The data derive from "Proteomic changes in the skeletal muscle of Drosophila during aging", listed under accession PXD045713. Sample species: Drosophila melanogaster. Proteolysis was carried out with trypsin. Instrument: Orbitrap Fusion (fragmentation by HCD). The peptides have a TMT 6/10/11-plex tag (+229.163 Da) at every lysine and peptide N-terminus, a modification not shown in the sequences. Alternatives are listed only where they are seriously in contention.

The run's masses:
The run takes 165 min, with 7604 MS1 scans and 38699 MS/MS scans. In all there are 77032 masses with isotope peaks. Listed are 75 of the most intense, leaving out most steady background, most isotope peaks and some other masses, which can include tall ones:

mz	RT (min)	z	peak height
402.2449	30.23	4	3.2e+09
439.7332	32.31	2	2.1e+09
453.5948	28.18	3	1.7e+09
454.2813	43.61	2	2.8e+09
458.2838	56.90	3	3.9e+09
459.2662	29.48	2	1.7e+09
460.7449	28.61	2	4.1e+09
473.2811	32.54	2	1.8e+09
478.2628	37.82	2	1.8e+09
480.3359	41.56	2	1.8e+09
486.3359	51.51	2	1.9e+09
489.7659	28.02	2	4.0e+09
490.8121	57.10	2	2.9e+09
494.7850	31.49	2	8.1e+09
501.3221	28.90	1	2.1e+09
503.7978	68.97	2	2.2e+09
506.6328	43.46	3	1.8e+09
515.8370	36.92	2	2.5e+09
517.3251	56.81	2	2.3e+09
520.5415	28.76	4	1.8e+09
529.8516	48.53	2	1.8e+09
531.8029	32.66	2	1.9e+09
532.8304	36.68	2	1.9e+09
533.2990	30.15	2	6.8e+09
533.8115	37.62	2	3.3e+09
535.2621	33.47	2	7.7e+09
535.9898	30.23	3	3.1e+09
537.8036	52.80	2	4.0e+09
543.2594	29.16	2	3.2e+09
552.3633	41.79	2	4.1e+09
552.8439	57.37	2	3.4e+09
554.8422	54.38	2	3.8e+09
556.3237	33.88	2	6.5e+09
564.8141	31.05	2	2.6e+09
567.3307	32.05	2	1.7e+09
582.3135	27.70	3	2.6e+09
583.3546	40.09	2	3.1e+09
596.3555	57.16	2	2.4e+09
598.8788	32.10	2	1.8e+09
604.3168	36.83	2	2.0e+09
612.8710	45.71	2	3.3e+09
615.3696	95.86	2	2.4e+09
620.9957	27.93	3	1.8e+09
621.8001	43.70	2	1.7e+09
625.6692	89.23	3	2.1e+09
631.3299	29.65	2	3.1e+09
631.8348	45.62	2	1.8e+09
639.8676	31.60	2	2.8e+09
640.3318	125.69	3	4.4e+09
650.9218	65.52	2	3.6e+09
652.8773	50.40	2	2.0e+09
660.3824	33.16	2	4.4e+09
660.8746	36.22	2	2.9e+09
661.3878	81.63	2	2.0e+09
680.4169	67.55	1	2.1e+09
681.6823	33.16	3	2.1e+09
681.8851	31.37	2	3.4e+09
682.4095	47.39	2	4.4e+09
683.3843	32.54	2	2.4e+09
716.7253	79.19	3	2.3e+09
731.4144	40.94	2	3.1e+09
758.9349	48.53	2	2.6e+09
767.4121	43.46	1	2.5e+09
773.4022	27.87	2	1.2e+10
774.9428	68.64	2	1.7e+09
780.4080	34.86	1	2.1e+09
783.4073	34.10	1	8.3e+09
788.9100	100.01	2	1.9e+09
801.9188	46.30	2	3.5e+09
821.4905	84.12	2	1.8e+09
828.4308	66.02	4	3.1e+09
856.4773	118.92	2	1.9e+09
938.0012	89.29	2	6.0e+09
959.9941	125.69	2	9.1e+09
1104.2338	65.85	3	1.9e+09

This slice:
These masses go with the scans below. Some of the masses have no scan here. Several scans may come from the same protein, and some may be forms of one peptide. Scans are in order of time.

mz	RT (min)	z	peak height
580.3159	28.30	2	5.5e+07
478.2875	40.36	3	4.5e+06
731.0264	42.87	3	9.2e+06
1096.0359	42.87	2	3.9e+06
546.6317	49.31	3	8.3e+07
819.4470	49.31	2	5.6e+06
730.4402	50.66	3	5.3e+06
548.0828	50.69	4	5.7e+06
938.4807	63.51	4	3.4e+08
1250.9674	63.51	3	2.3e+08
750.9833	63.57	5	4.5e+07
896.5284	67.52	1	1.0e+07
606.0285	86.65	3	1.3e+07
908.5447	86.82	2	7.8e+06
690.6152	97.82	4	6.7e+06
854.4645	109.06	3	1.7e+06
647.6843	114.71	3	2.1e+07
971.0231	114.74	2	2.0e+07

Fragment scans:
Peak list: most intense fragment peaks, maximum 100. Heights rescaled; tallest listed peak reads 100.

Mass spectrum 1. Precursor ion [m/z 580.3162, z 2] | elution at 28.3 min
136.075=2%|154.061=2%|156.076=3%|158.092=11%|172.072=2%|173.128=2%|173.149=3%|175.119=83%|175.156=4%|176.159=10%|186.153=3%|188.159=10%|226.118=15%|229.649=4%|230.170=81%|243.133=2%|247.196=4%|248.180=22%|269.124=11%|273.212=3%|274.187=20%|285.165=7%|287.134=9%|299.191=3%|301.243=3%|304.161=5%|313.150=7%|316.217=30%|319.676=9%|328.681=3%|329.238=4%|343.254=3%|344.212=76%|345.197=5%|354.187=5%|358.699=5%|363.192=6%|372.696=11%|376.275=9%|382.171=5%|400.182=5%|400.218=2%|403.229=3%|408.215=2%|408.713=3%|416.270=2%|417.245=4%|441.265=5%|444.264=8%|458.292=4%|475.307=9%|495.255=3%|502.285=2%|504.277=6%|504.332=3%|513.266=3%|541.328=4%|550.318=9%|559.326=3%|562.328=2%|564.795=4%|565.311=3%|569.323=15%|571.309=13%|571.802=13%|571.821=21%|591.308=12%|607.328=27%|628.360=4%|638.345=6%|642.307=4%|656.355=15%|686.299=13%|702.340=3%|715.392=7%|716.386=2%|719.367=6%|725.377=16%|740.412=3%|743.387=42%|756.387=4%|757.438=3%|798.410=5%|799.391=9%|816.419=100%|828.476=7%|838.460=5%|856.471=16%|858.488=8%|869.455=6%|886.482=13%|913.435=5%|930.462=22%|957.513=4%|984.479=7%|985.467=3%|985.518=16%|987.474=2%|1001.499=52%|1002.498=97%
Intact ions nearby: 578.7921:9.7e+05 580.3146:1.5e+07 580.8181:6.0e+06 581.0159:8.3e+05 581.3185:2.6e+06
Plausible peptides:
* NPQSSIER (99%)
Source protein: Ankyrin repeat domain-containing protein 49 (Ankrd49, Q9V3Y0)
Peak labels: 175.119 is y1 +R, 304.161 is y2 +E, 417.245 is y3 +I, 504.277 is y4 +S, 591.308 is y5 +S, 719.367 is y6 +Q, 816.419 is y7 +P, 408.713 is y7^2, 344.212 is b1 +N, 441.265 is b2 +P, 569.323 is b3 +Q, 656.355 is b4 +S, 743.387 is b5 +S, 856.471 is b6 +I, 985.518 is b7 +E, 158.092 is y1-NH3, 287.134 is y2-NH3, 400.218 is y3-NH3, 702.340 is y6-NH3, 798.410 is y7-H2O, 799.391 is y7-NH3, 638.345 is b4-H2O, 725.377 is b5-H2O, 838.460 is b6-H2O, 316.217 is a1, 541.328 is a3, 628.360 is a4, 715.392 is a5, 828.476 is a6, 957.513 is a7, 571.309 is p-H2O^2, 571.802 is p-NH3^2, 226.118 is int. PQ, 243.133 is int. IE, 313.150 is int. PQS, 400.182 is int. PQSS, 513.266 is int. PQSSI, 642.307 is int. PQSSIE, 230.170 is tag ion

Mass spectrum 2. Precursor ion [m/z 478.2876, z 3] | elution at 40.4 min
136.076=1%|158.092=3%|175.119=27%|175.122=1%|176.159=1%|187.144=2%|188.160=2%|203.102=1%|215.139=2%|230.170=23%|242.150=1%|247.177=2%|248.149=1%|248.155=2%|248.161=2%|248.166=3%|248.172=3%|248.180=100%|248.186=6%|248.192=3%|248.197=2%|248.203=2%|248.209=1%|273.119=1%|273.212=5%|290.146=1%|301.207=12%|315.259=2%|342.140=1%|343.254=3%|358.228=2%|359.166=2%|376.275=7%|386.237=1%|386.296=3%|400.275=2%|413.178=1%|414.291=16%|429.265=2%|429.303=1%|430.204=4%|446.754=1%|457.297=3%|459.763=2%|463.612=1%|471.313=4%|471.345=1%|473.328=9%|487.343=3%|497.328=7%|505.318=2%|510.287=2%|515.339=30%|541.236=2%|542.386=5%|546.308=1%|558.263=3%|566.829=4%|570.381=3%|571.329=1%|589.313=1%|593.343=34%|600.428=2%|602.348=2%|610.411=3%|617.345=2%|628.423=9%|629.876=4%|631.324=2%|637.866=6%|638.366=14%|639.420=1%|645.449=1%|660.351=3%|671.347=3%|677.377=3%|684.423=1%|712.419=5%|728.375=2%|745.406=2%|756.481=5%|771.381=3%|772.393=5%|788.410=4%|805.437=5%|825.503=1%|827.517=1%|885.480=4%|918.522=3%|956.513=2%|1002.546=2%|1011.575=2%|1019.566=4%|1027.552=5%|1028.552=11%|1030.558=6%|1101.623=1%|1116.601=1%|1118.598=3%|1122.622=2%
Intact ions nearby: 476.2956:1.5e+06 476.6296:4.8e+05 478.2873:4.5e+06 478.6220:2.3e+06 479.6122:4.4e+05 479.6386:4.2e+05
Plausible peptides:
* ALTLPDYVRR (80%)
* something unlisted (20%)
Source protein: FI17121p1 (CG3437-RB, H0RN94), if the peptide is right
Peak labels: 175.119 is y1 +R, 593.343 is y4 +YVR, 805.437 is y6 +PD, 918.522 is y7 +L, 459.763 is y7^2, 1019.566 is y8 +T, 510.287 is y8^2, 566.829 is y9^2 +L, 301.207 is b1 +A, 414.291 is b2 +L, 515.339 is b3 +T, 628.423 is b4 +L, 629.876 is b9^2, 158.092 is y1-NH3, 788.410 is y6-NH3, 1002.546 is y8-NH3, 497.328 is b3-H2O, 610.411 is b4-H2O, 273.212 is a1, 386.296 is a2, 487.343 is a3, 600.428 is a4, 631.324 is int. PDYVR, 136.076 is imm(Y), 230.170 is tag ion

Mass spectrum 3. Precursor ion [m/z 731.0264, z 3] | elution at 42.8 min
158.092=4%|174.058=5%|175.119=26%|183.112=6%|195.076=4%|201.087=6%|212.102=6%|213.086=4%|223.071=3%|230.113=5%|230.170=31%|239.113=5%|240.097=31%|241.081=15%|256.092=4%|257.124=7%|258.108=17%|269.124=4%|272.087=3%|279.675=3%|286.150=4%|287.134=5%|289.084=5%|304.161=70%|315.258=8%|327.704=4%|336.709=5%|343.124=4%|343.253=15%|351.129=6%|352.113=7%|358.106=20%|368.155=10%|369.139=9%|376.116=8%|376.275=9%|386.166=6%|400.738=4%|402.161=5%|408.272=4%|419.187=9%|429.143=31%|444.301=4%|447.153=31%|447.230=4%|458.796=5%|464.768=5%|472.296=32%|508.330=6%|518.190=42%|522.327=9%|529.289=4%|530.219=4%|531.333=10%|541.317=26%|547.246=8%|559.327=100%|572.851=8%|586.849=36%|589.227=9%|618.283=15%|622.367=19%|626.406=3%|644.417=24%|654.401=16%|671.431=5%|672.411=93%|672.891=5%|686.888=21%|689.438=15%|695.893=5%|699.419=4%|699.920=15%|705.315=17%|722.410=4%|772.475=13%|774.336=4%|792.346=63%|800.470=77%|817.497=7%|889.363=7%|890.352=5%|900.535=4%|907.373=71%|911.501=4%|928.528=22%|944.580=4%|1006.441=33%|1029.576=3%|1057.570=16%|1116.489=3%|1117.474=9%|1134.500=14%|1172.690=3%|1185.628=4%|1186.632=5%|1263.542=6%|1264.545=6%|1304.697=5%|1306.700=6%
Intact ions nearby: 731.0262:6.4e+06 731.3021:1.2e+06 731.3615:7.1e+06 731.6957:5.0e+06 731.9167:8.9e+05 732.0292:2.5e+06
Plausible peptides:
* IESLQQEQVDSSAQDER (99%)
Source protein: Golgin-245 (Golgin245, Q9W1R3)
Peak labels: 175.119 is y1 +R, 304.161 is y2 +E, 419.187 is y3 +D, 547.246 is y4 +Q, 618.283 is y5 +A, 705.315 is y6 +S, 792.346 is y7 +S, 907.373 is y8 +D, 1006.441 is y9 +V, 1134.500 is y10 +Q, 1263.542 is y11 +E, 343.253 is b1 +I, 472.296 is b2 +E, 559.327 is b3 +S, 672.411 is b4 +L, 800.470 is b5 +Q, 928.528 is b6 +Q, 1057.570 is b7 +E, 1185.628 is b8 +Q, 158.092 is y1-NH3, 286.150 is y2-H2O, 287.134 is y2-NH3, 402.161 is y3-NH3, 530.219 is y4-NH3, 774.336 is y7-H2O, 889.363 is y8-H2O, 890.352 is y8-NH3, 1116.489 is y10-H2O, 1117.474 is y10-NH3, 541.317 is b3-H2O, 654.401 is b4-H2O, 911.501 is b6-NH3, 315.258 is a1, 444.301 is a2, 531.333 is a3, 644.417 is a4, 772.475 is a5, 900.535 is a6, 1029.576 is a7, 230.113 is int. QE-CO, 240.097 is int. QE-H2O, 257.124 is int. QQ, 258.108 is int. QE, 368.155 is int. QQE-H2O, 386.166 is int. QQE, 230.170 is tag ion, 1186.632 is b8 M+1, 1264.545 is y11 M+1

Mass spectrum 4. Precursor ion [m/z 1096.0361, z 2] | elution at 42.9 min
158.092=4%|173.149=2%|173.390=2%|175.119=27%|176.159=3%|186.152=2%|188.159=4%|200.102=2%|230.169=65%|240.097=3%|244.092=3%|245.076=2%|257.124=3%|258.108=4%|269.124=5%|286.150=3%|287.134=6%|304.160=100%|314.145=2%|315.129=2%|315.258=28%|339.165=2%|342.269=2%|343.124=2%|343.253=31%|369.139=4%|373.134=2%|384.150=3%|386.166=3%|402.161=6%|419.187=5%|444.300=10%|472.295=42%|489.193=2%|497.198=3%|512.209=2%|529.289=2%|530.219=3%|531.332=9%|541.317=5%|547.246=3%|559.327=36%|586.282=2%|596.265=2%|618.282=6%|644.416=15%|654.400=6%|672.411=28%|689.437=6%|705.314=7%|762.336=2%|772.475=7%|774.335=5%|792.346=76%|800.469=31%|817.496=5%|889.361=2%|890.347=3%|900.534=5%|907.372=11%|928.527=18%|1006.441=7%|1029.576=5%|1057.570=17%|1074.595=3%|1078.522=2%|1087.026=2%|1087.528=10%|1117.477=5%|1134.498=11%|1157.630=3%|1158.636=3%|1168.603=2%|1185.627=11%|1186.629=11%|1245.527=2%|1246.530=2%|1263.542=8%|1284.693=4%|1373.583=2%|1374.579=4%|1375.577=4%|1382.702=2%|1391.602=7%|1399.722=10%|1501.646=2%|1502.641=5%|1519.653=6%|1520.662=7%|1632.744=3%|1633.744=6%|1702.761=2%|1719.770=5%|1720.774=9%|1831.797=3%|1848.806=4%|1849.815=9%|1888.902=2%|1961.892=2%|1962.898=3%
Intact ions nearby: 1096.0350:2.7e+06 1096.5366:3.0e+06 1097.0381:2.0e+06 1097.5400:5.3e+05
The same neutral mass as scan 3, at another charge and at about the same time. Recurring here: scan 3's y4, y5, y6, y7, y8, y9, y10 and y11.
Plausible peptides:
* IESLQQEQVDSSAQDER (99%)
Source protein: Golgin-245 (Golgin245, Q9W1R3)
Peak labels: 175.119 is y1 +R, 304.160 is y2 +E, 419.187 is y3 +D, 547.246 is y4 +Q, 618.282 is y5 +A, 705.314 is y6 +S, 792.346 is y7 +S, 907.372 is y8 +D, 1006.441 is y9 +V, 1134.498 is y10 +Q, 1263.542 is y11 +E, 1391.602 is y12 +Q, 1519.653 is y13 +Q, 1632.744 is y14 +L, 1719.770 is y15 +S, 1848.806 is y16 +E, 343.253 is b1 +I, 472.295 is b2 +E, 559.327 is b3 +S, 672.411 is b4 +L, 800.469 is b5 +Q, 928.527 is b6 +Q, 1057.570 is b7 +E, 1185.627 is b8 +Q, 1284.693 is b9 +V, 1399.722 is b10 +D, 158.092 is y1-NH3, 286.150 is y2-H2O, 287.134 is y2-NH3, 402.161 is y3-NH3, 530.219 is y4-NH3, 774.335 is y7-H2O, 889.361 is y8-H2O, 890.347 is y8-NH3, 1117.477 is y10-NH3, 1245.527 is y11-H2O, 1373.583 is y12-H2O, 1374.579 is y12-NH3, 1501.646 is y13-H2O, 1502.641 is y13-NH3, 1702.761 is y15-NH3, 1831.797 is y16-NH3, 541.317 is b3-H2O, 654.400 is b4-H2O, 1168.603 is b8-NH3, 1382.702 is b10-NH3, 315.258 is a1, 444.300 is a2, 531.332 is a3, 644.416 is a4, 772.475 is a5, 900.534 is a6, 1029.576 is a7, 1157.630 is a8, 1087.026 is p-H2O^2, 1087.528 is p-NH3^2, 200.102 is int. AQ, 240.097 is int. QE-H2O, 244.092 is int. QD, 245.076 is int. DE, 257.124 is int. QQ, 258.108 is int. QE, 315.129 is int. AQD, 373.134 is int. QDE, 386.166 is int. QQE, 230.169 is tag ion, 1158.636 is a8 M+1, 1186.629 is b8 M+1, 1246.530 is y11-H2O M+1, 1375.577 is y12-NH3 M+1, 1520.662 is y13 M+1, 1720.774 is y15 M+1

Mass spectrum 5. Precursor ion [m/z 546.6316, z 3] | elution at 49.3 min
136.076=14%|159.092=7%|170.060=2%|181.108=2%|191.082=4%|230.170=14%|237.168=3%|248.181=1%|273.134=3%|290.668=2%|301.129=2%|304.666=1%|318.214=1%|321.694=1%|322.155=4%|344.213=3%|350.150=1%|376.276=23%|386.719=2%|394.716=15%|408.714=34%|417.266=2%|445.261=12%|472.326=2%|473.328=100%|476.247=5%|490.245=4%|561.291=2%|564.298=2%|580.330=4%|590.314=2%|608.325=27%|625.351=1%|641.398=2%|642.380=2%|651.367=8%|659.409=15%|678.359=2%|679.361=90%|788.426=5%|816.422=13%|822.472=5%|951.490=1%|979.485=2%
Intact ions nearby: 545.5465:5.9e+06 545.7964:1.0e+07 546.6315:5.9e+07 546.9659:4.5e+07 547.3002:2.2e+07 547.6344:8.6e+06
Plausible peptides:
* NTYAHYWPK (99%)
Source protein: Uncharacterized protein, isoform D (Dmel\CG18135, Q86BI9)
Peak labels: 376.276 is y1 +K, 473.328 is y2 +P, 237.168 is y2^2, 659.409 is y3 +W, 822.472 is y4 +Y, 344.213 is b1 +N, 445.261 is b2 +T, 608.325 is b3 +Y, 679.361 is b4 +A, 816.422 is b5 +H, 408.714 is b5^2, 979.485 is b6 +Y, 490.245 is b6^2, 641.398 is y3-H2O, 642.380 is y3-NH3, 321.694 is y3-NH3^2, 590.314 is b3-H2O, 417.266 is a2, 580.330 is a3, 651.367 is a4, 788.426 is a5, 951.490 is a6, 273.134 is int. HY-CO, 301.129 is int. HY, 322.155 is int. YW-CO, 350.150 is int. YW, 136.076 is imm(Y), 159.092 is imm(W), 230.170 is tag ion

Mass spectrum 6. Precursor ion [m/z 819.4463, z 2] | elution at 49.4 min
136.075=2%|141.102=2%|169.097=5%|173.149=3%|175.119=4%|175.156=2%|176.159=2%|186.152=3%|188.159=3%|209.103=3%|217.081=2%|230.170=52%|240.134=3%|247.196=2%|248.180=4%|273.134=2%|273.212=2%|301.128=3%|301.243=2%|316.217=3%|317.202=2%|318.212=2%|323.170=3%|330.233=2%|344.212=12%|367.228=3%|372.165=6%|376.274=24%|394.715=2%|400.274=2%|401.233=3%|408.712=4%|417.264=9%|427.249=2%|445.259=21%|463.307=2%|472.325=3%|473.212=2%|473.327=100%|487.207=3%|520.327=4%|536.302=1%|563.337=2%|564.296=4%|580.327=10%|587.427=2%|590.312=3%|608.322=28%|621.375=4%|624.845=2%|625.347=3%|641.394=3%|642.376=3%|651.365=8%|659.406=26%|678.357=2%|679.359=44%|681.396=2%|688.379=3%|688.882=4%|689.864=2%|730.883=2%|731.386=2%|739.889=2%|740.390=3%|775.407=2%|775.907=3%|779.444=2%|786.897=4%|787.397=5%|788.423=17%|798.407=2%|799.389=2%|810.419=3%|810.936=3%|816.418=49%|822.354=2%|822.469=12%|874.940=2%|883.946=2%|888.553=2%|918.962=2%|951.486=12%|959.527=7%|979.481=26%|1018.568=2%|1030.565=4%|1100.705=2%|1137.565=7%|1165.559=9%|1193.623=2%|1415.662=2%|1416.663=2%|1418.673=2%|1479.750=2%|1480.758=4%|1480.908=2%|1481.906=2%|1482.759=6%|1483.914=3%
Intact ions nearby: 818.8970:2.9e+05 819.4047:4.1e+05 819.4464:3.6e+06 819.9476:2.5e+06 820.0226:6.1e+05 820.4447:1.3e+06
The same neutral mass as scan 5, at another charge and at about the same time. Recurring here: that scan's b4, b5, b5^2, b6, y1, y2, y3 and y4.
Plausible peptides:
* NTYAHYWPK (99%)
Source protein: Uncharacterized protein, isoform D (Dmel\CG18135, Q86BI9)
Peak labels: 376.274 is y1 +K, 473.327 is y2 +P, 659.406 is y3 +W, 822.469 is y4 +Y, 959.527 is y5 +H, 1030.565 is y6 +A, 1193.623 is y7 +Y, 344.212 is b1 +N, 445.259 is b2 +T, 608.322 is b3 +Y, 679.359 is b4 +A, 816.418 is b5 +H, 408.712 is b5^2, 979.481 is b6 +Y, 1165.559 is b7 +W, 641.394 is y3-H2O, 642.376 is y3-NH3, 427.249 is b2-H2O, 590.312 is b3-H2O, 798.407 is b5-H2O, 799.389 is b5-NH3, 316.217 is a1, 417.264 is a2, 580.327 is a3, 651.365 is a4, 788.423 is a5, 951.486 is a6, 1137.565 is a7, 810.936 is p-NH3^2, 209.103 is int. AH, 273.134 is int. HY-CO, 301.128 is int. HY, 372.165 is int. YAH, 473.212 is int. TYAH, 487.207 is int. HYW, 136.075 is imm(Y), 230.170 is tag ion

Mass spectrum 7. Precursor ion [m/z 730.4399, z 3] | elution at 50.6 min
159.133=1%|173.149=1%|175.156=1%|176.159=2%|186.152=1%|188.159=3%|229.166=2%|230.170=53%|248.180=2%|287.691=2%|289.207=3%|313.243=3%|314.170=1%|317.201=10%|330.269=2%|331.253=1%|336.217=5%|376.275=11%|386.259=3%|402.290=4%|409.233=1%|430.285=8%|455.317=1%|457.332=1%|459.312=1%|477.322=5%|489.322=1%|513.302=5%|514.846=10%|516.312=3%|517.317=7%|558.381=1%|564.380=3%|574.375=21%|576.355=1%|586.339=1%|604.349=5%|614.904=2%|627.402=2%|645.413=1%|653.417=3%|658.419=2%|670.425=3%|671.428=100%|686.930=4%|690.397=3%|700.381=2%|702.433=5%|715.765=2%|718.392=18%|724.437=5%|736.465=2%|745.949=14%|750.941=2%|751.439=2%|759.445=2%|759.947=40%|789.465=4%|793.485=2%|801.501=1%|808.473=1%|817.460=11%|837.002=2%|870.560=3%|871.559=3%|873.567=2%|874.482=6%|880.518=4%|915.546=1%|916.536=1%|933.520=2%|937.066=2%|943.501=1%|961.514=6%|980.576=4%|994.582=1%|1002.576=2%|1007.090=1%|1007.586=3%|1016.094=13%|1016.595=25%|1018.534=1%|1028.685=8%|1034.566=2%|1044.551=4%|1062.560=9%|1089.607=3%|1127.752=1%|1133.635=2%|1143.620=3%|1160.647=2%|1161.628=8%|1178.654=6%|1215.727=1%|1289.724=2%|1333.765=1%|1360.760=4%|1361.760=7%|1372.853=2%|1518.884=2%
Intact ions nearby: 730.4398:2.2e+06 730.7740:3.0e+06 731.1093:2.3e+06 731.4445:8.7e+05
Plausible peptides:
* SLSSNVGSTVKPPTK (99%)
Source protein: 205 kDa microtubule-associated protein (Map205, P23226)
Peak labels: 376.275 is y1 +K, 477.322 is y2 +T, 574.375 is y3 +P, 287.691 is y3^2, 671.428 is y4 +P, 336.217 is y4^2, 1028.685 is y5 +K, 514.846 is y5^2, 1127.752 is y6 +V, 564.380 is y6^2, 614.904 is y7^2 +T, 658.419 is y8^2 +S, 1372.853 is y9 +G, 686.930 is y9^2, 736.465 is y10^2 +V, 793.485 is y11^2 +N, 837.002 is y12^2 +S, 880.518 is y13^2 +S, 937.066 is y14^2 +L, 317.201 is b1 +S, 430.285 is b2 +L, 517.317 is b3 +S, 604.349 is b4 +S, 718.392 is b5 +N, 817.460 is b6 +V, 874.482 is b7 +G, 961.514 is b8 +S, 1062.560 is b9 +T, 1161.628 is b10 +V, 1518.884 is b11 +K, 759.947 is b11^2, 808.473 is b12^2 +P, 459.312 is y2-H2O, 653.417 is y4-H2O, 586.339 is b4-H2O, 700.381 is b5-H2O, 943.501 is b8-H2O, 1044.551 is b9-H2O, 1143.620 is b10-H2O, 750.941 is b11-H2O^2, 751.439 is b11-NH3^2, 289.207 is a1, 402.290 is a2, 489.322 is a3, 576.355 is a4, 690.397 is a5, 789.465 is a6, 933.520 is a8, 1034.566 is a9, 1133.635 is a10, 724.437 is p-H2O^3, 455.317 is int. KP, 457.332 is int. VK, 558.381 is int. TVK, 645.413 is int. STVK, 230.170 is tag ion

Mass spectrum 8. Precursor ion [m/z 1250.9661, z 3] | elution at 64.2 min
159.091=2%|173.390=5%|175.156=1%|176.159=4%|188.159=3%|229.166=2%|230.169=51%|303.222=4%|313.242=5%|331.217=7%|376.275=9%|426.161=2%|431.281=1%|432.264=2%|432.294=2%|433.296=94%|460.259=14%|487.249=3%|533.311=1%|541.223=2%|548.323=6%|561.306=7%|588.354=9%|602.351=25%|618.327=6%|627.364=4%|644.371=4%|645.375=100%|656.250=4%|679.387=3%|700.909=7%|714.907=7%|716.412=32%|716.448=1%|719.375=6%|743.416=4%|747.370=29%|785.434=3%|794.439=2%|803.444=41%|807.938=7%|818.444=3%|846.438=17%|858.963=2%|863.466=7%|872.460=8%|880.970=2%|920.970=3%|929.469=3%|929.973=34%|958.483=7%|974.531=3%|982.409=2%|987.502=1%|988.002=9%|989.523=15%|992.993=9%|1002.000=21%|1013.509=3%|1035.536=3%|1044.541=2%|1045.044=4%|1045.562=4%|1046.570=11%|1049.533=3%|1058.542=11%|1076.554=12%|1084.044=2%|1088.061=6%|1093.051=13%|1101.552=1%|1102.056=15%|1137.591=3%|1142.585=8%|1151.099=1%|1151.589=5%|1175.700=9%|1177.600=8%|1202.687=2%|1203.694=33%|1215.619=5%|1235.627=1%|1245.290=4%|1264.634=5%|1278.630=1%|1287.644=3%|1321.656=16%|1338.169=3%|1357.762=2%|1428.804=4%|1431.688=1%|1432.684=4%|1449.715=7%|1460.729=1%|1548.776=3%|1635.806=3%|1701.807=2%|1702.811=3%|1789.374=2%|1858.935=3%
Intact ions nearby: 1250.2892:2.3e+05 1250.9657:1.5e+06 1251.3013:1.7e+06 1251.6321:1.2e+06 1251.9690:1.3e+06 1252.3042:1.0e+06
Plausible peptides:
* TETGEVKPGAGEEDGSLSVQGSTSWSAPDGK (99%)
Source protein: Cuticular protein 65Au, isoform A (Cpr65Au, Q9I7Q5)
Peak labels: 376.275 is y1 +K, 433.296 is y2 +G, 548.323 is y3 +D, 645.375 is y4 +P, 716.412 is y5 +A, 803.444 is y6 +S, 989.523 is y7 +W, 1076.554 is y8 +S, 1177.600 is y9 +T, 1264.634 is y10 +S, 1321.656 is y11 +G, 1449.715 is y12 +Q, 1548.776 is y13 +V, 1635.806 is y14 +S, 331.217 is b1 +T, 460.259 is b2 +E, 561.306 is b3 +T, 618.327 is b4 +G, 747.370 is b5 +E, 846.438 is b6 +V, 1203.694 is b7 +K, 602.351 is b7^2, 1357.762 is b9 +PG, 679.387 is b9^2, 1428.804 is b10 +A, 714.907 is b10^2, 743.416 is b11^2 +G, 807.938 is b12^2 +E, 872.460 is b13^2 +E, 1858.935 is b14 +D, 929.973 is b14^2, 958.483 is b15^2 +G, 1002.000 is b16^2 +S, 1058.542 is b17^2 +L, 1102.056 is b18^2 +S, 1151.589 is b19^2 +V, 1215.619 is b20^2 +Q, 1287.644 is b22^2 +GS, 1338.169 is b23^2 +T, 627.364 is y4-H2O, 785.434 is y6-H2O, 1432.684 is y12-NH3, 920.970 is b14-H2O^2, 992.993 is b16-H2O^2, 1049.533 is b17-H2O^2, 1093.051 is b18-H2O^2, 1142.585 is b19-H2O^2, 1235.627 is b21-NH3^2, 1278.630 is b22-H2O^2, 303.222 is a1, 432.264 is a2, 533.311 is a3, 719.375 is a5, 818.444 is a6, 1175.700 is a7, 1245.290 is p-NH3^3, 541.223 is int. PGAGEE, 159.091 is imm(W), 230.169 is tag ion

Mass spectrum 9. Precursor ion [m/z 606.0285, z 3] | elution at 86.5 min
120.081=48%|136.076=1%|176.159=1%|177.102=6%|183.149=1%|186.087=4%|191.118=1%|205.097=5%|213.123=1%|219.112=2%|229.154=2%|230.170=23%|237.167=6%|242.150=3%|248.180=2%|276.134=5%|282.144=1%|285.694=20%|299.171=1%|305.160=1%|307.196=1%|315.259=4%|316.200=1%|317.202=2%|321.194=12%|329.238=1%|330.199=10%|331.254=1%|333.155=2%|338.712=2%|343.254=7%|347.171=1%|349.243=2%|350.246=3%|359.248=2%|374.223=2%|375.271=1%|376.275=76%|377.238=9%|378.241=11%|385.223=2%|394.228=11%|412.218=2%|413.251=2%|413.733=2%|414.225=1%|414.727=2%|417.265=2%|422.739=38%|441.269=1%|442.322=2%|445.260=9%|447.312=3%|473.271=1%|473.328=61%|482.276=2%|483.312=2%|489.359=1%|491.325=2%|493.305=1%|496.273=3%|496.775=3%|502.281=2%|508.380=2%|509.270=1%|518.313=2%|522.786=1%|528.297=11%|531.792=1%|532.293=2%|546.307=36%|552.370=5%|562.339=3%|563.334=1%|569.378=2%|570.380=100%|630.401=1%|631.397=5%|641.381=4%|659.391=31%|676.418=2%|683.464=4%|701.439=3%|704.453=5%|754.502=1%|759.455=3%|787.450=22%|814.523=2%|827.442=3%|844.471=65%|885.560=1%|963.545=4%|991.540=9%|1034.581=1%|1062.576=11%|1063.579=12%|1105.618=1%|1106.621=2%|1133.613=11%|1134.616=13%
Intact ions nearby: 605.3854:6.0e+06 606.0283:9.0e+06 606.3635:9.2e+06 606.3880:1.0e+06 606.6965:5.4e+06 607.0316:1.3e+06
Plausible peptides:
* SGATLQGFAAIPPK (99%)
Source protein: RH39096p (CtsK2, A1ZAU4)
Peak labels: 376.275 is y1 +K, 473.328 is y2 +P, 237.167 is y2^2, 570.380 is y3 +P, 285.694 is y3^2, 683.464 is y4 +I, 754.502 is y5 +A, 317.202 is b1 +S, 374.223 is b2 +G, 445.260 is b3 +A, 546.307 is b4 +T, 659.391 is b5 +L, 787.450 is b6 +Q, 844.471 is b7 +G, 991.540 is b8 +F, 1062.576 is b9 +A, 1133.613 is b10 +A, 359.248 is y1-NH3, 552.370 is y3-H2O, 528.297 is b4-H2O, 641.381 is b5-H2O, 827.442 is b7-NH3, 417.265 is a3, 518.313 is a4, 631.397 is a5, 759.455 is a6, 963.545 is a8, 1034.581 is a9, 1105.618 is a10, 177.102 is int. GF-CO, 186.087 is int. QG, 191.118 is int. FA-CO, 205.097 is int. GF, 219.112 is int. FA, 242.150 is int. LQ, 276.134 is int. GFA, 299.171 is int. LQG, 333.155 is int. QGF, 347.171 is int. GFAA, 120.081 is imm(F), 230.170 is tag ion, 1063.579 is b9 M+1, 1106.621 is a10 M+1, 1134.616 is b10 M+1

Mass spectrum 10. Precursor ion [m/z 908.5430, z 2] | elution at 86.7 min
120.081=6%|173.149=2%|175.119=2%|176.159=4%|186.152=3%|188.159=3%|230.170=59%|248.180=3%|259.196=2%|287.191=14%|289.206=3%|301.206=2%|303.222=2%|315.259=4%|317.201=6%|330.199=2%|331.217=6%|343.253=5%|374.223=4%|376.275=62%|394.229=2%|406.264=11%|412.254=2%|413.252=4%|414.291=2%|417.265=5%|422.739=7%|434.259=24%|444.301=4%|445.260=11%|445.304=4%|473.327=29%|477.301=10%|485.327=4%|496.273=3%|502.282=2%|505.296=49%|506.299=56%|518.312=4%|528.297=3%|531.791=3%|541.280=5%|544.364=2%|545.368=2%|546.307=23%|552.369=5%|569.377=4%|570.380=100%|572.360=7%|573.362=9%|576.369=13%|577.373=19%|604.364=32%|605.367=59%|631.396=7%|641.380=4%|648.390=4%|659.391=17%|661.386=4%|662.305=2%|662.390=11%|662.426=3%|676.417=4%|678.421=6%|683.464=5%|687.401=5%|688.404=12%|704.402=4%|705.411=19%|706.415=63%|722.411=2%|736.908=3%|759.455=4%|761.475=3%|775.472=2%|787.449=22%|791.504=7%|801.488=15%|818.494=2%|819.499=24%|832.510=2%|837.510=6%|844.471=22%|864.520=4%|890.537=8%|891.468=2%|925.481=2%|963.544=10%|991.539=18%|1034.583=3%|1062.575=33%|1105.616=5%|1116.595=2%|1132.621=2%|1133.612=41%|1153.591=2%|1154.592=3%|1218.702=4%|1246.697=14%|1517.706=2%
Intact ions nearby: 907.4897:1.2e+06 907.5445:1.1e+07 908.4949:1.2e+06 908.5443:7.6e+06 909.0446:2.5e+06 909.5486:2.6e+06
Same neutral mass as scan 9, in a different charge state and at about the same time. Recurring here: that scan's b7, b8, b9, b10, y1, y2, y3 and y4.
Plausible peptides:
* SGATLQGFAAIPPK (99%)
Source protein: RH39096p (CtsK2, A1ZAU4)
Peak labels: 376.275 is y1 +K, 473.327 is y2 +P, 570.380 is y3 +P, 683.464 is y4 +I, 317.201 is b1 +S, 374.223 is b2 +G, 445.260 is b3 +A, 546.307 is b4 +T, 659.391 is b5 +L, 787.449 is b6 +Q, 844.471 is b7 +G, 991.539 is b8 +F, 1062.575 is b9 +A, 1133.612 is b10 +A, 1246.697 is b11 +I, 552.369 is y3-H2O, 528.297 is b4-H2O, 641.380 is b5-H2O, 1116.595 is b10-NH3, 289.206 is a1, 417.265 is a3, 518.312 is a4, 631.396 is a5, 759.455 is a6, 963.544 is a8, 1034.583 is a9, 1105.616 is a10, 1218.702 is a11, 120.081 is imm(F), 230.170 is tag ion

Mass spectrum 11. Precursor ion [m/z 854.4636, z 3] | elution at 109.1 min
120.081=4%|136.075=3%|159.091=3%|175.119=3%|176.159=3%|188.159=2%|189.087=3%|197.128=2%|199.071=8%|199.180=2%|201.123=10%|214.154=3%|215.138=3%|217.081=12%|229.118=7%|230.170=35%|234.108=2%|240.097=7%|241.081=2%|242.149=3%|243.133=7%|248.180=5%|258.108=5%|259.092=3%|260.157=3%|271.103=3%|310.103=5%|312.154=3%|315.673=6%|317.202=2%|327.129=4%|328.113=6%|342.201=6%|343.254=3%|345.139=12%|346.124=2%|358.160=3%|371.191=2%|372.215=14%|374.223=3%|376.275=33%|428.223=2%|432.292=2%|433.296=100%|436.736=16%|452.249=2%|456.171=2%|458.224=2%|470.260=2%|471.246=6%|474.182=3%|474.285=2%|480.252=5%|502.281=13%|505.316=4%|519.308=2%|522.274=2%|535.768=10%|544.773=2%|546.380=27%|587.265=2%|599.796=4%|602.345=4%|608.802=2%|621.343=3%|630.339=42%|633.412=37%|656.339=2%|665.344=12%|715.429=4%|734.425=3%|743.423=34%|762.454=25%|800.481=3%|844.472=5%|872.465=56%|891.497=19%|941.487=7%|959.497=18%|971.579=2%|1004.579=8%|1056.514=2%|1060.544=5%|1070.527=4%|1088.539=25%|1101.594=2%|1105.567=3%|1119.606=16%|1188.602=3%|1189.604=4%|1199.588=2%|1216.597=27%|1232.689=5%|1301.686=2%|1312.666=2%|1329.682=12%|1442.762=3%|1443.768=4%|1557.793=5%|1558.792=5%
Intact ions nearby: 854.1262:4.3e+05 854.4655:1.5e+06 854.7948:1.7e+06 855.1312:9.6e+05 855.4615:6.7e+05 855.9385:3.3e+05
Plausible peptides:
* SGQQLESEQLIDLEESIGK (99%)
Source protein: Golgin-245 (Golgin245, Q9W1R3)
Peak labels: 376.275 is y1 +K, 433.296 is y2 +G, 546.380 is y3 +I, 633.412 is y4 +S, 762.454 is y5 +E, 891.497 is y6 +E, 1004.579 is y7 +L, 1119.606 is y8 +D, 1232.689 is y9 +I, 317.202 is b1 +S, 374.223 is b2 +G, 502.281 is b3 +Q, 630.339 is b4 +Q, 743.423 is b5 +L, 872.465 is b6 +E, 959.497 is b7 +S, 1088.539 is b8 +E, 1216.597 is b9 +Q, 1329.682 is b10 +L, 1442.762 is b11 +I, 1557.793 is b12 +D, 1101.594 is y8-H2O, 941.487 is b7-H2O, 1070.527 is b8-H2O, 1312.666 is b10-NH3, 474.285 is a3, 602.345 is a4, 715.429 is a5, 844.472 is a6, 1060.544 is a8, 1188.602 is a9, 1301.686 is a10, 189.087 is int. ES-CO, 199.071 is int. ES-H2O, 201.123 is int. SI, 214.154 is int. QL-CO, 215.138 is int. LE-CO, 217.081 is int. ES, 229.118 is int. ID, 240.097 is int. EQ-H2O, 241.081 is int. EE-H2O, 242.149 is int. QL, 243.133 is int. LE, 258.108 is int. EQ, 259.092 is int. EE, 327.129 is int. SEQ-H2O, 328.113 is int. ESE-H2O, 342.201 is int. LID, 345.139 is int. SEQ, 346.124 is int. ESE, 358.160 is int. DLE, 371.191 is int. QLE, 458.224 is int. QLES, 470.260 is int. QLID, 471.246 is int. IDLE, 474.182 is int. ESEQ, 230.170 is tag ion, 1189.604 is a9 M+1, 1443.768 is b11 M+1, 1558.792 is b12 M+1

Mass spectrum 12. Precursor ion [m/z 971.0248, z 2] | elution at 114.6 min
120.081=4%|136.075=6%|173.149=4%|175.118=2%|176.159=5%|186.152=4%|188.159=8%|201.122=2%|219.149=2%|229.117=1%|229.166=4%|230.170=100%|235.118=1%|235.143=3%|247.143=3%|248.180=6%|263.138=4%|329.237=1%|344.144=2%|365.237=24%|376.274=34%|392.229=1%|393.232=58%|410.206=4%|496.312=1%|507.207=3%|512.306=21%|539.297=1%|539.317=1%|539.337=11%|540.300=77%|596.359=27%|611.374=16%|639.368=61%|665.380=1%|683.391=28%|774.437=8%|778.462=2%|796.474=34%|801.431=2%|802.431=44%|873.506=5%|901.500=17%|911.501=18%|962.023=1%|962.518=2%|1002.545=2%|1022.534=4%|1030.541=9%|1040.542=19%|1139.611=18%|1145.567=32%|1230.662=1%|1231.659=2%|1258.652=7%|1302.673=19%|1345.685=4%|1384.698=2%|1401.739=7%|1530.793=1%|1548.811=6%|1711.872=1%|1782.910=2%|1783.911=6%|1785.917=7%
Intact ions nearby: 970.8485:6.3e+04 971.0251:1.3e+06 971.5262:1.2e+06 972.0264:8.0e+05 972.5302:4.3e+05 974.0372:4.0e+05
Plausible peptides:
* YFVYVEDLSGYK (99%)
Source protein: Uncharacterized protein, isoform D (Dmel\CG18135, Q86BI9)
Peak labels: 376.274 is y1 +K, 539.337 is y2 +Y, 596.359 is y3 +G, 683.391 is y4 +S, 796.474 is y5 +L, 911.501 is y6 +D, 1040.542 is y7 +E, 1139.611 is y8 +V, 1302.673 is y9 +Y, 1401.739 is y10 +V, 1548.811 is y11 +F, 393.232 is b1 +Y, 540.300 is b2 +F, 639.368 is b3 +V, 802.431 is b4 +Y, 901.500 is b5 +V, 1030.541 is b6 +E, 1145.567 is b7 +D, 1258.652 is b8 +L, 1345.685 is b9 +S, 665.380 is y4-H2O, 778.462 is y5-H2O, 1022.534 is y7-H2O, 1530.793 is y11-H2O, 1384.698 is b10-H2O, 365.237 is a1, 512.306 is a2, 611.374 is a3, 774.437 is a4, 873.506 is a5, 1002.545 is a6, 1230.662 is a8, 962.023 is p-H2O^2, 201.122 is int. LS, 219.149 is int. FV-CO, 229.117 is int. VE, 235.143 is int. VY-CO, 247.143 is int. FV, 263.138 is int. VY, 344.144 is int. VED, 410.206 is int. FVY, 507.207 is int. YVED, 120.081 is imm(F), 136.075 is imm(Y), 230.170 is tag ion, 962.518 is p-H2O^2 M+1

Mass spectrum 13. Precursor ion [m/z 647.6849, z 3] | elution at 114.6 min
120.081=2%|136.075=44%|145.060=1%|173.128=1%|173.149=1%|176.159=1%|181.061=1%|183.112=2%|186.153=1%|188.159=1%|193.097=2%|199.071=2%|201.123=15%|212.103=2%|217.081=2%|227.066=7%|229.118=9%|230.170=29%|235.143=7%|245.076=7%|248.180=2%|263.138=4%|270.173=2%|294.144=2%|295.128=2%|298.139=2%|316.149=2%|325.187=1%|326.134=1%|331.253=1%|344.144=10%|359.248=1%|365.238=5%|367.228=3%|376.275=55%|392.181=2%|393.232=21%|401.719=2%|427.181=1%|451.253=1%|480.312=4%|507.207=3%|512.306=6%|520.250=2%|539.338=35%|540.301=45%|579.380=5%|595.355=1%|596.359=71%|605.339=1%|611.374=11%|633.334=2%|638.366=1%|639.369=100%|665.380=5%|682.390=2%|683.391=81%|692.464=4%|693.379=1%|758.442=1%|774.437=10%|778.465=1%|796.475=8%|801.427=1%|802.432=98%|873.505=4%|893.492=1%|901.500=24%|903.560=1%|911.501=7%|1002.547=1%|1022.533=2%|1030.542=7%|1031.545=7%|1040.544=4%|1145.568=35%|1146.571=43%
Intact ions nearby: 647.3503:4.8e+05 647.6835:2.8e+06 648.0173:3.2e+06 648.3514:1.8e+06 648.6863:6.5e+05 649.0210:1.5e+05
The same neutral mass as scan 12, at another charge and at about the same time. Recurring here: scan 12's b7, y1, y2, y3, y4, y5, y6 and y7.
Plausible peptides:
* YFVYVEDLSGYK (99%)
Source protein: Uncharacterized protein, isoform D (Dmel\CG18135, Q86BI9)
Peak labels: 376.275 is y1 +K, 539.338 is y2 +Y, 270.173 is y2^2, 596.359 is y3 +G, 683.391 is y4 +S, 796.475 is y5 +L, 911.501 is y6 +D, 1040.544 is y7 +E, 393.232 is b1 +Y, 540.301 is b2 +F, 639.369 is b3 +V, 802.432 is b4 +Y, 901.500 is b5 +V, 1030.542 is b6 +E, 1145.568 is b7 +D, 359.248 is y1-NH3, 665.380 is y4-H2O, 778.465 is y5-H2O, 893.492 is y6-H2O, 1022.533 is y7-H2O, 365.238 is a1, 512.306 is a2, 611.374 is a3, 774.437 is a4, 873.505 is a5, 1002.547 is a6, 145.060 is int. SG, 173.128 is int. LS-CO, 183.112 is int. LS-H2O, 201.123 is int. LS, 217.081 is int. ED-CO, 227.066 is int. ED-H2O, 229.118 is int. VE, 235.143 is int. VY-CO, 245.076 is int. ED, 263.138 is int. VY, 298.139 is int. DLS-H2O, 316.149 is int. DLS, 326.134 is int. VED-H2O, 344.144 is int. VED, 392.181 is int. YVE, 507.207 is int. YVED, 120.081 is imm(F), 136.075 is imm(Y), 230.170 is tag ion, 1031.545 is b6 M+1, 1146.571 is b7 M+1

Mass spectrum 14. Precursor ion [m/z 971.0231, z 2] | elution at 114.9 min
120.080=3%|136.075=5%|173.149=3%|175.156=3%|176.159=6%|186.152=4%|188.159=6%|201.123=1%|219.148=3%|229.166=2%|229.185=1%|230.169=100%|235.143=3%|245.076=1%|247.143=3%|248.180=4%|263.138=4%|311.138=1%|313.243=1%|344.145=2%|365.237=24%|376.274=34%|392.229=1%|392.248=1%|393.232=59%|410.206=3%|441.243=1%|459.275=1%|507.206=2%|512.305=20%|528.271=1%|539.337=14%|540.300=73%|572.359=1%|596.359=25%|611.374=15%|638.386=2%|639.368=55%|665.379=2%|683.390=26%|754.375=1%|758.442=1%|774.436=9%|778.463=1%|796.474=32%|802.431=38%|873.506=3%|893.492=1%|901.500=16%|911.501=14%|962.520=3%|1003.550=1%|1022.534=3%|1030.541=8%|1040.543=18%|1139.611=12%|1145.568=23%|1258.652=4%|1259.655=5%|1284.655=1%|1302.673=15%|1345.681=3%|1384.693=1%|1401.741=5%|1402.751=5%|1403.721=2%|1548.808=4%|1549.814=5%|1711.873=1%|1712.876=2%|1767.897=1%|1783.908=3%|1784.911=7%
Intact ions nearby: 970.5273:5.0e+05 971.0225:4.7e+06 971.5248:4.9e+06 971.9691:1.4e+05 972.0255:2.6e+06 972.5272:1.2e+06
Same neutral mass as scan 13, at another charge and at about the same time. Shared peaks include scan 13's b7, y1, y2, y3, y4, y5, y6 and y7.
Plausible peptides:
* YFVYVEDLSGYK (99%)
Source protein: Uncharacterized protein, isoform D (Dmel\CG18135, Q86BI9)
Peak labels: 376.274 is y1 +K, 539.337 is y2 +Y, 596.359 is y3 +G, 683.390 is y4 +S, 796.474 is y5 +L, 911.501 is y6 +D, 1040.543 is y7 +E, 1139.611 is y8 +V, 1302.673 is y9 +Y, 1401.741 is y10 +V, 1548.808 is y11 +F, 393.232 is b1 +Y, 540.300 is b2 +F, 639.368 is b3 +V, 802.431 is b4 +Y, 901.500 is b5 +V, 1030.541 is b6 +E, 1145.568 is b7 +D, 1258.652 is b8 +L, 1345.681 is b9 +S, 665.379 is y4-H2O, 778.463 is y5-H2O, 893.492 is y6-H2O, 1022.534 is y7-H2O, 1284.655 is y9-H2O, 1384.693 is b10-H2O, 365.237 is a1, 512.305 is a2, 611.374 is a3, 774.436 is a4, 873.506 is a5, 201.123 is int. LS, 219.148 is int. FV-CO, 235.143 is int. VY-CO, 245.076 is int. ED, 247.143 is int. FV, 263.138 is int. VY, 344.145 is int. VED, 410.206 is int. FVY, 507.206 is int. YVED, 120.080 is imm(F), 136.075 is imm(Y), 230.169 is tag ion, 1259.655 is b8 M+1, 1402.751 is y10 M+1, 1549.814 is y11 M+1

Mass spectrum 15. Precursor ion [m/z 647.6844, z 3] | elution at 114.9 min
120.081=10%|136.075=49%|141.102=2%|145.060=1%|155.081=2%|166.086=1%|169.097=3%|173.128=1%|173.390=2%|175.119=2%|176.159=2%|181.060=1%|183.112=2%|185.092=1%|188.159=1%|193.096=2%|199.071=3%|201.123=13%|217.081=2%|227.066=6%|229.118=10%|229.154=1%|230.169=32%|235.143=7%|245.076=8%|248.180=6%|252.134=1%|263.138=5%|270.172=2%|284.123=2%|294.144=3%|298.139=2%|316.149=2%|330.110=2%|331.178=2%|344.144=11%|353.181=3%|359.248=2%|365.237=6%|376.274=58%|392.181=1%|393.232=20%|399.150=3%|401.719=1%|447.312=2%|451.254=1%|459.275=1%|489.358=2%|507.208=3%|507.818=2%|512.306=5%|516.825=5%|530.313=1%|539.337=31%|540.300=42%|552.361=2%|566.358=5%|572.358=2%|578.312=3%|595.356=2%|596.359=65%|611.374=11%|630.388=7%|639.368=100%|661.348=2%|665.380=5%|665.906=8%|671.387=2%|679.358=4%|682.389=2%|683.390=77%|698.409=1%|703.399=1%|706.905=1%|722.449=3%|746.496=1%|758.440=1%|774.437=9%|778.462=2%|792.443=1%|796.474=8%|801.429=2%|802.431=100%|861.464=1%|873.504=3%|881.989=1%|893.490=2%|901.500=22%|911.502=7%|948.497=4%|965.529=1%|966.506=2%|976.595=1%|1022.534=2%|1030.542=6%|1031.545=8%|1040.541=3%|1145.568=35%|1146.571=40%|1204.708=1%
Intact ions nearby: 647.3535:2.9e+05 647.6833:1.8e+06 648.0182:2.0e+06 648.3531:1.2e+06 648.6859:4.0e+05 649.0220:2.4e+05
Same neutral mass as scan 14, in a different charge state and at about the same time. Shared peaks include scan 14's b7, y1, y2, y3, y4, y5, y6 and y7.
Plausible peptides:
* YFVYVEDLSGYK (99%)
Source protein: Uncharacterized protein, isoform D (Dmel\CG18135, Q86BI9)
Peak labels: 376.274 is y1 +K, 539.337 is y2 +Y, 270.172 is y2^2, 596.359 is y3 +G, 683.390 is y4 +S, 796.474 is y5 +L, 911.502 is y6 +D, 1040.541 is y7 +E, 393.232 is b1 +Y, 540.300 is b2 +F, 639.368 is b3 +V, 802.431 is b4 +Y, 901.500 is b5 +V, 1030.542 is b6 +E, 1145.568 is b7 +D, 359.248 is y1-NH3, 665.380 is y4-H2O, 778.462 is y5-H2O, 893.490 is y6-H2O, 1022.534 is y7-H2O, 365.237 is a1, 512.306 is a2, 611.374 is a3, 774.437 is a4, 873.504 is a5, 145.060 is int. SG, 173.128 is int. LS-CO, 183.112 is int. LS-H2O, 201.123 is int. LS, 217.081 is int. ED-CO, 227.066 is int. ED-H2O, 229.118 is int. VE, 235.143 is int. VY-CO, 245.076 is int. ED, 263.138 is int. VY, 298.139 is int. DLS-H2O, 316.149 is int. DLS, 344.144 is int. VED, 392.181 is int. YVE, 507.208 is int. YVED, 120.081 is imm(F), 136.075 is imm(Y), 230.169 is tag ion, 1031.545 is b6 M+1, 1146.571 is b7 M+1

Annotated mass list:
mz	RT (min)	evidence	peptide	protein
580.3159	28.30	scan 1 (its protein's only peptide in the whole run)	NPQSSIER	Ankrd49 (rests on one peptide)
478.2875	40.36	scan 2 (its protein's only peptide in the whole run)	ALTLPDYVRR (uncertain)	FI17121p1 (H0RN94), if the peptide is right (rests on one peptide)
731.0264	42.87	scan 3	IESLQQEQVDSSAQDER	Golgin245
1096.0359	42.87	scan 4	IESLQQEQVDSSAQDER	Golgin245
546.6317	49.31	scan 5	NTYAHYWPK	Uncharacterized protein, isoform D (Q86BI9)
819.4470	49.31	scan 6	NTYAHYWPK	Uncharacterized protein, isoform D (Q86BI9)
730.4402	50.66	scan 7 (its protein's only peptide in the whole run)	SLSSNVGSTVKPPTK	Map205 (rests on one peptide)
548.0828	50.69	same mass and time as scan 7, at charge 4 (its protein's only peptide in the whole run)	SLSSNVGSTVKPPTK	Map205 (rests on one peptide)
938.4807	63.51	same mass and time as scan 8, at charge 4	TETGEVKPGAGEEDGSLSVQGSTSWSAPDGK	Cpr65Au
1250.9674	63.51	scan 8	TETGEVKPGAGEEDGSLSVQGSTSWSAPDGK	Cpr65Au
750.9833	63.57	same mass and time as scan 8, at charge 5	TETGEVKPGAGEEDGSLSVQGSTSWSAPDGK	Cpr65Au
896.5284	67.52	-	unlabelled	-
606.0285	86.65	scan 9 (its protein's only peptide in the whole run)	SGATLQGFAAIPPK	CtsK2 (rests on one peptide)
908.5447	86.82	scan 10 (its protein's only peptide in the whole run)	SGATLQGFAAIPPK	CtsK2 (rests on one peptide)
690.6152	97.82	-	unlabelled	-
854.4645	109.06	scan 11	SGQQLESEQLIDLEESIGK	Golgin245
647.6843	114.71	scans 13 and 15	YFVYVEDLSGYK	Uncharacterized protein, isoform D (Q86BI9)
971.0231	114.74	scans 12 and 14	YFVYVEDLSGYK	Uncharacterized protein, isoform D (Q86BI9)

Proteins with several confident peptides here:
- Scans 3, 4 and 11: 2 peptides of Golgin-245 (Golgin245, Q9W1R3). These scans cover residues 254-272 and 853-869 of its 1489 residues.
- Scans 5, 6, 12, 13, 14 and 15: 2 peptides of Uncharacterized protein, isoform D (Dmel\CG18135, Q86BI9). These scans cover residues 231-242 and 441-449 of its 770 residues.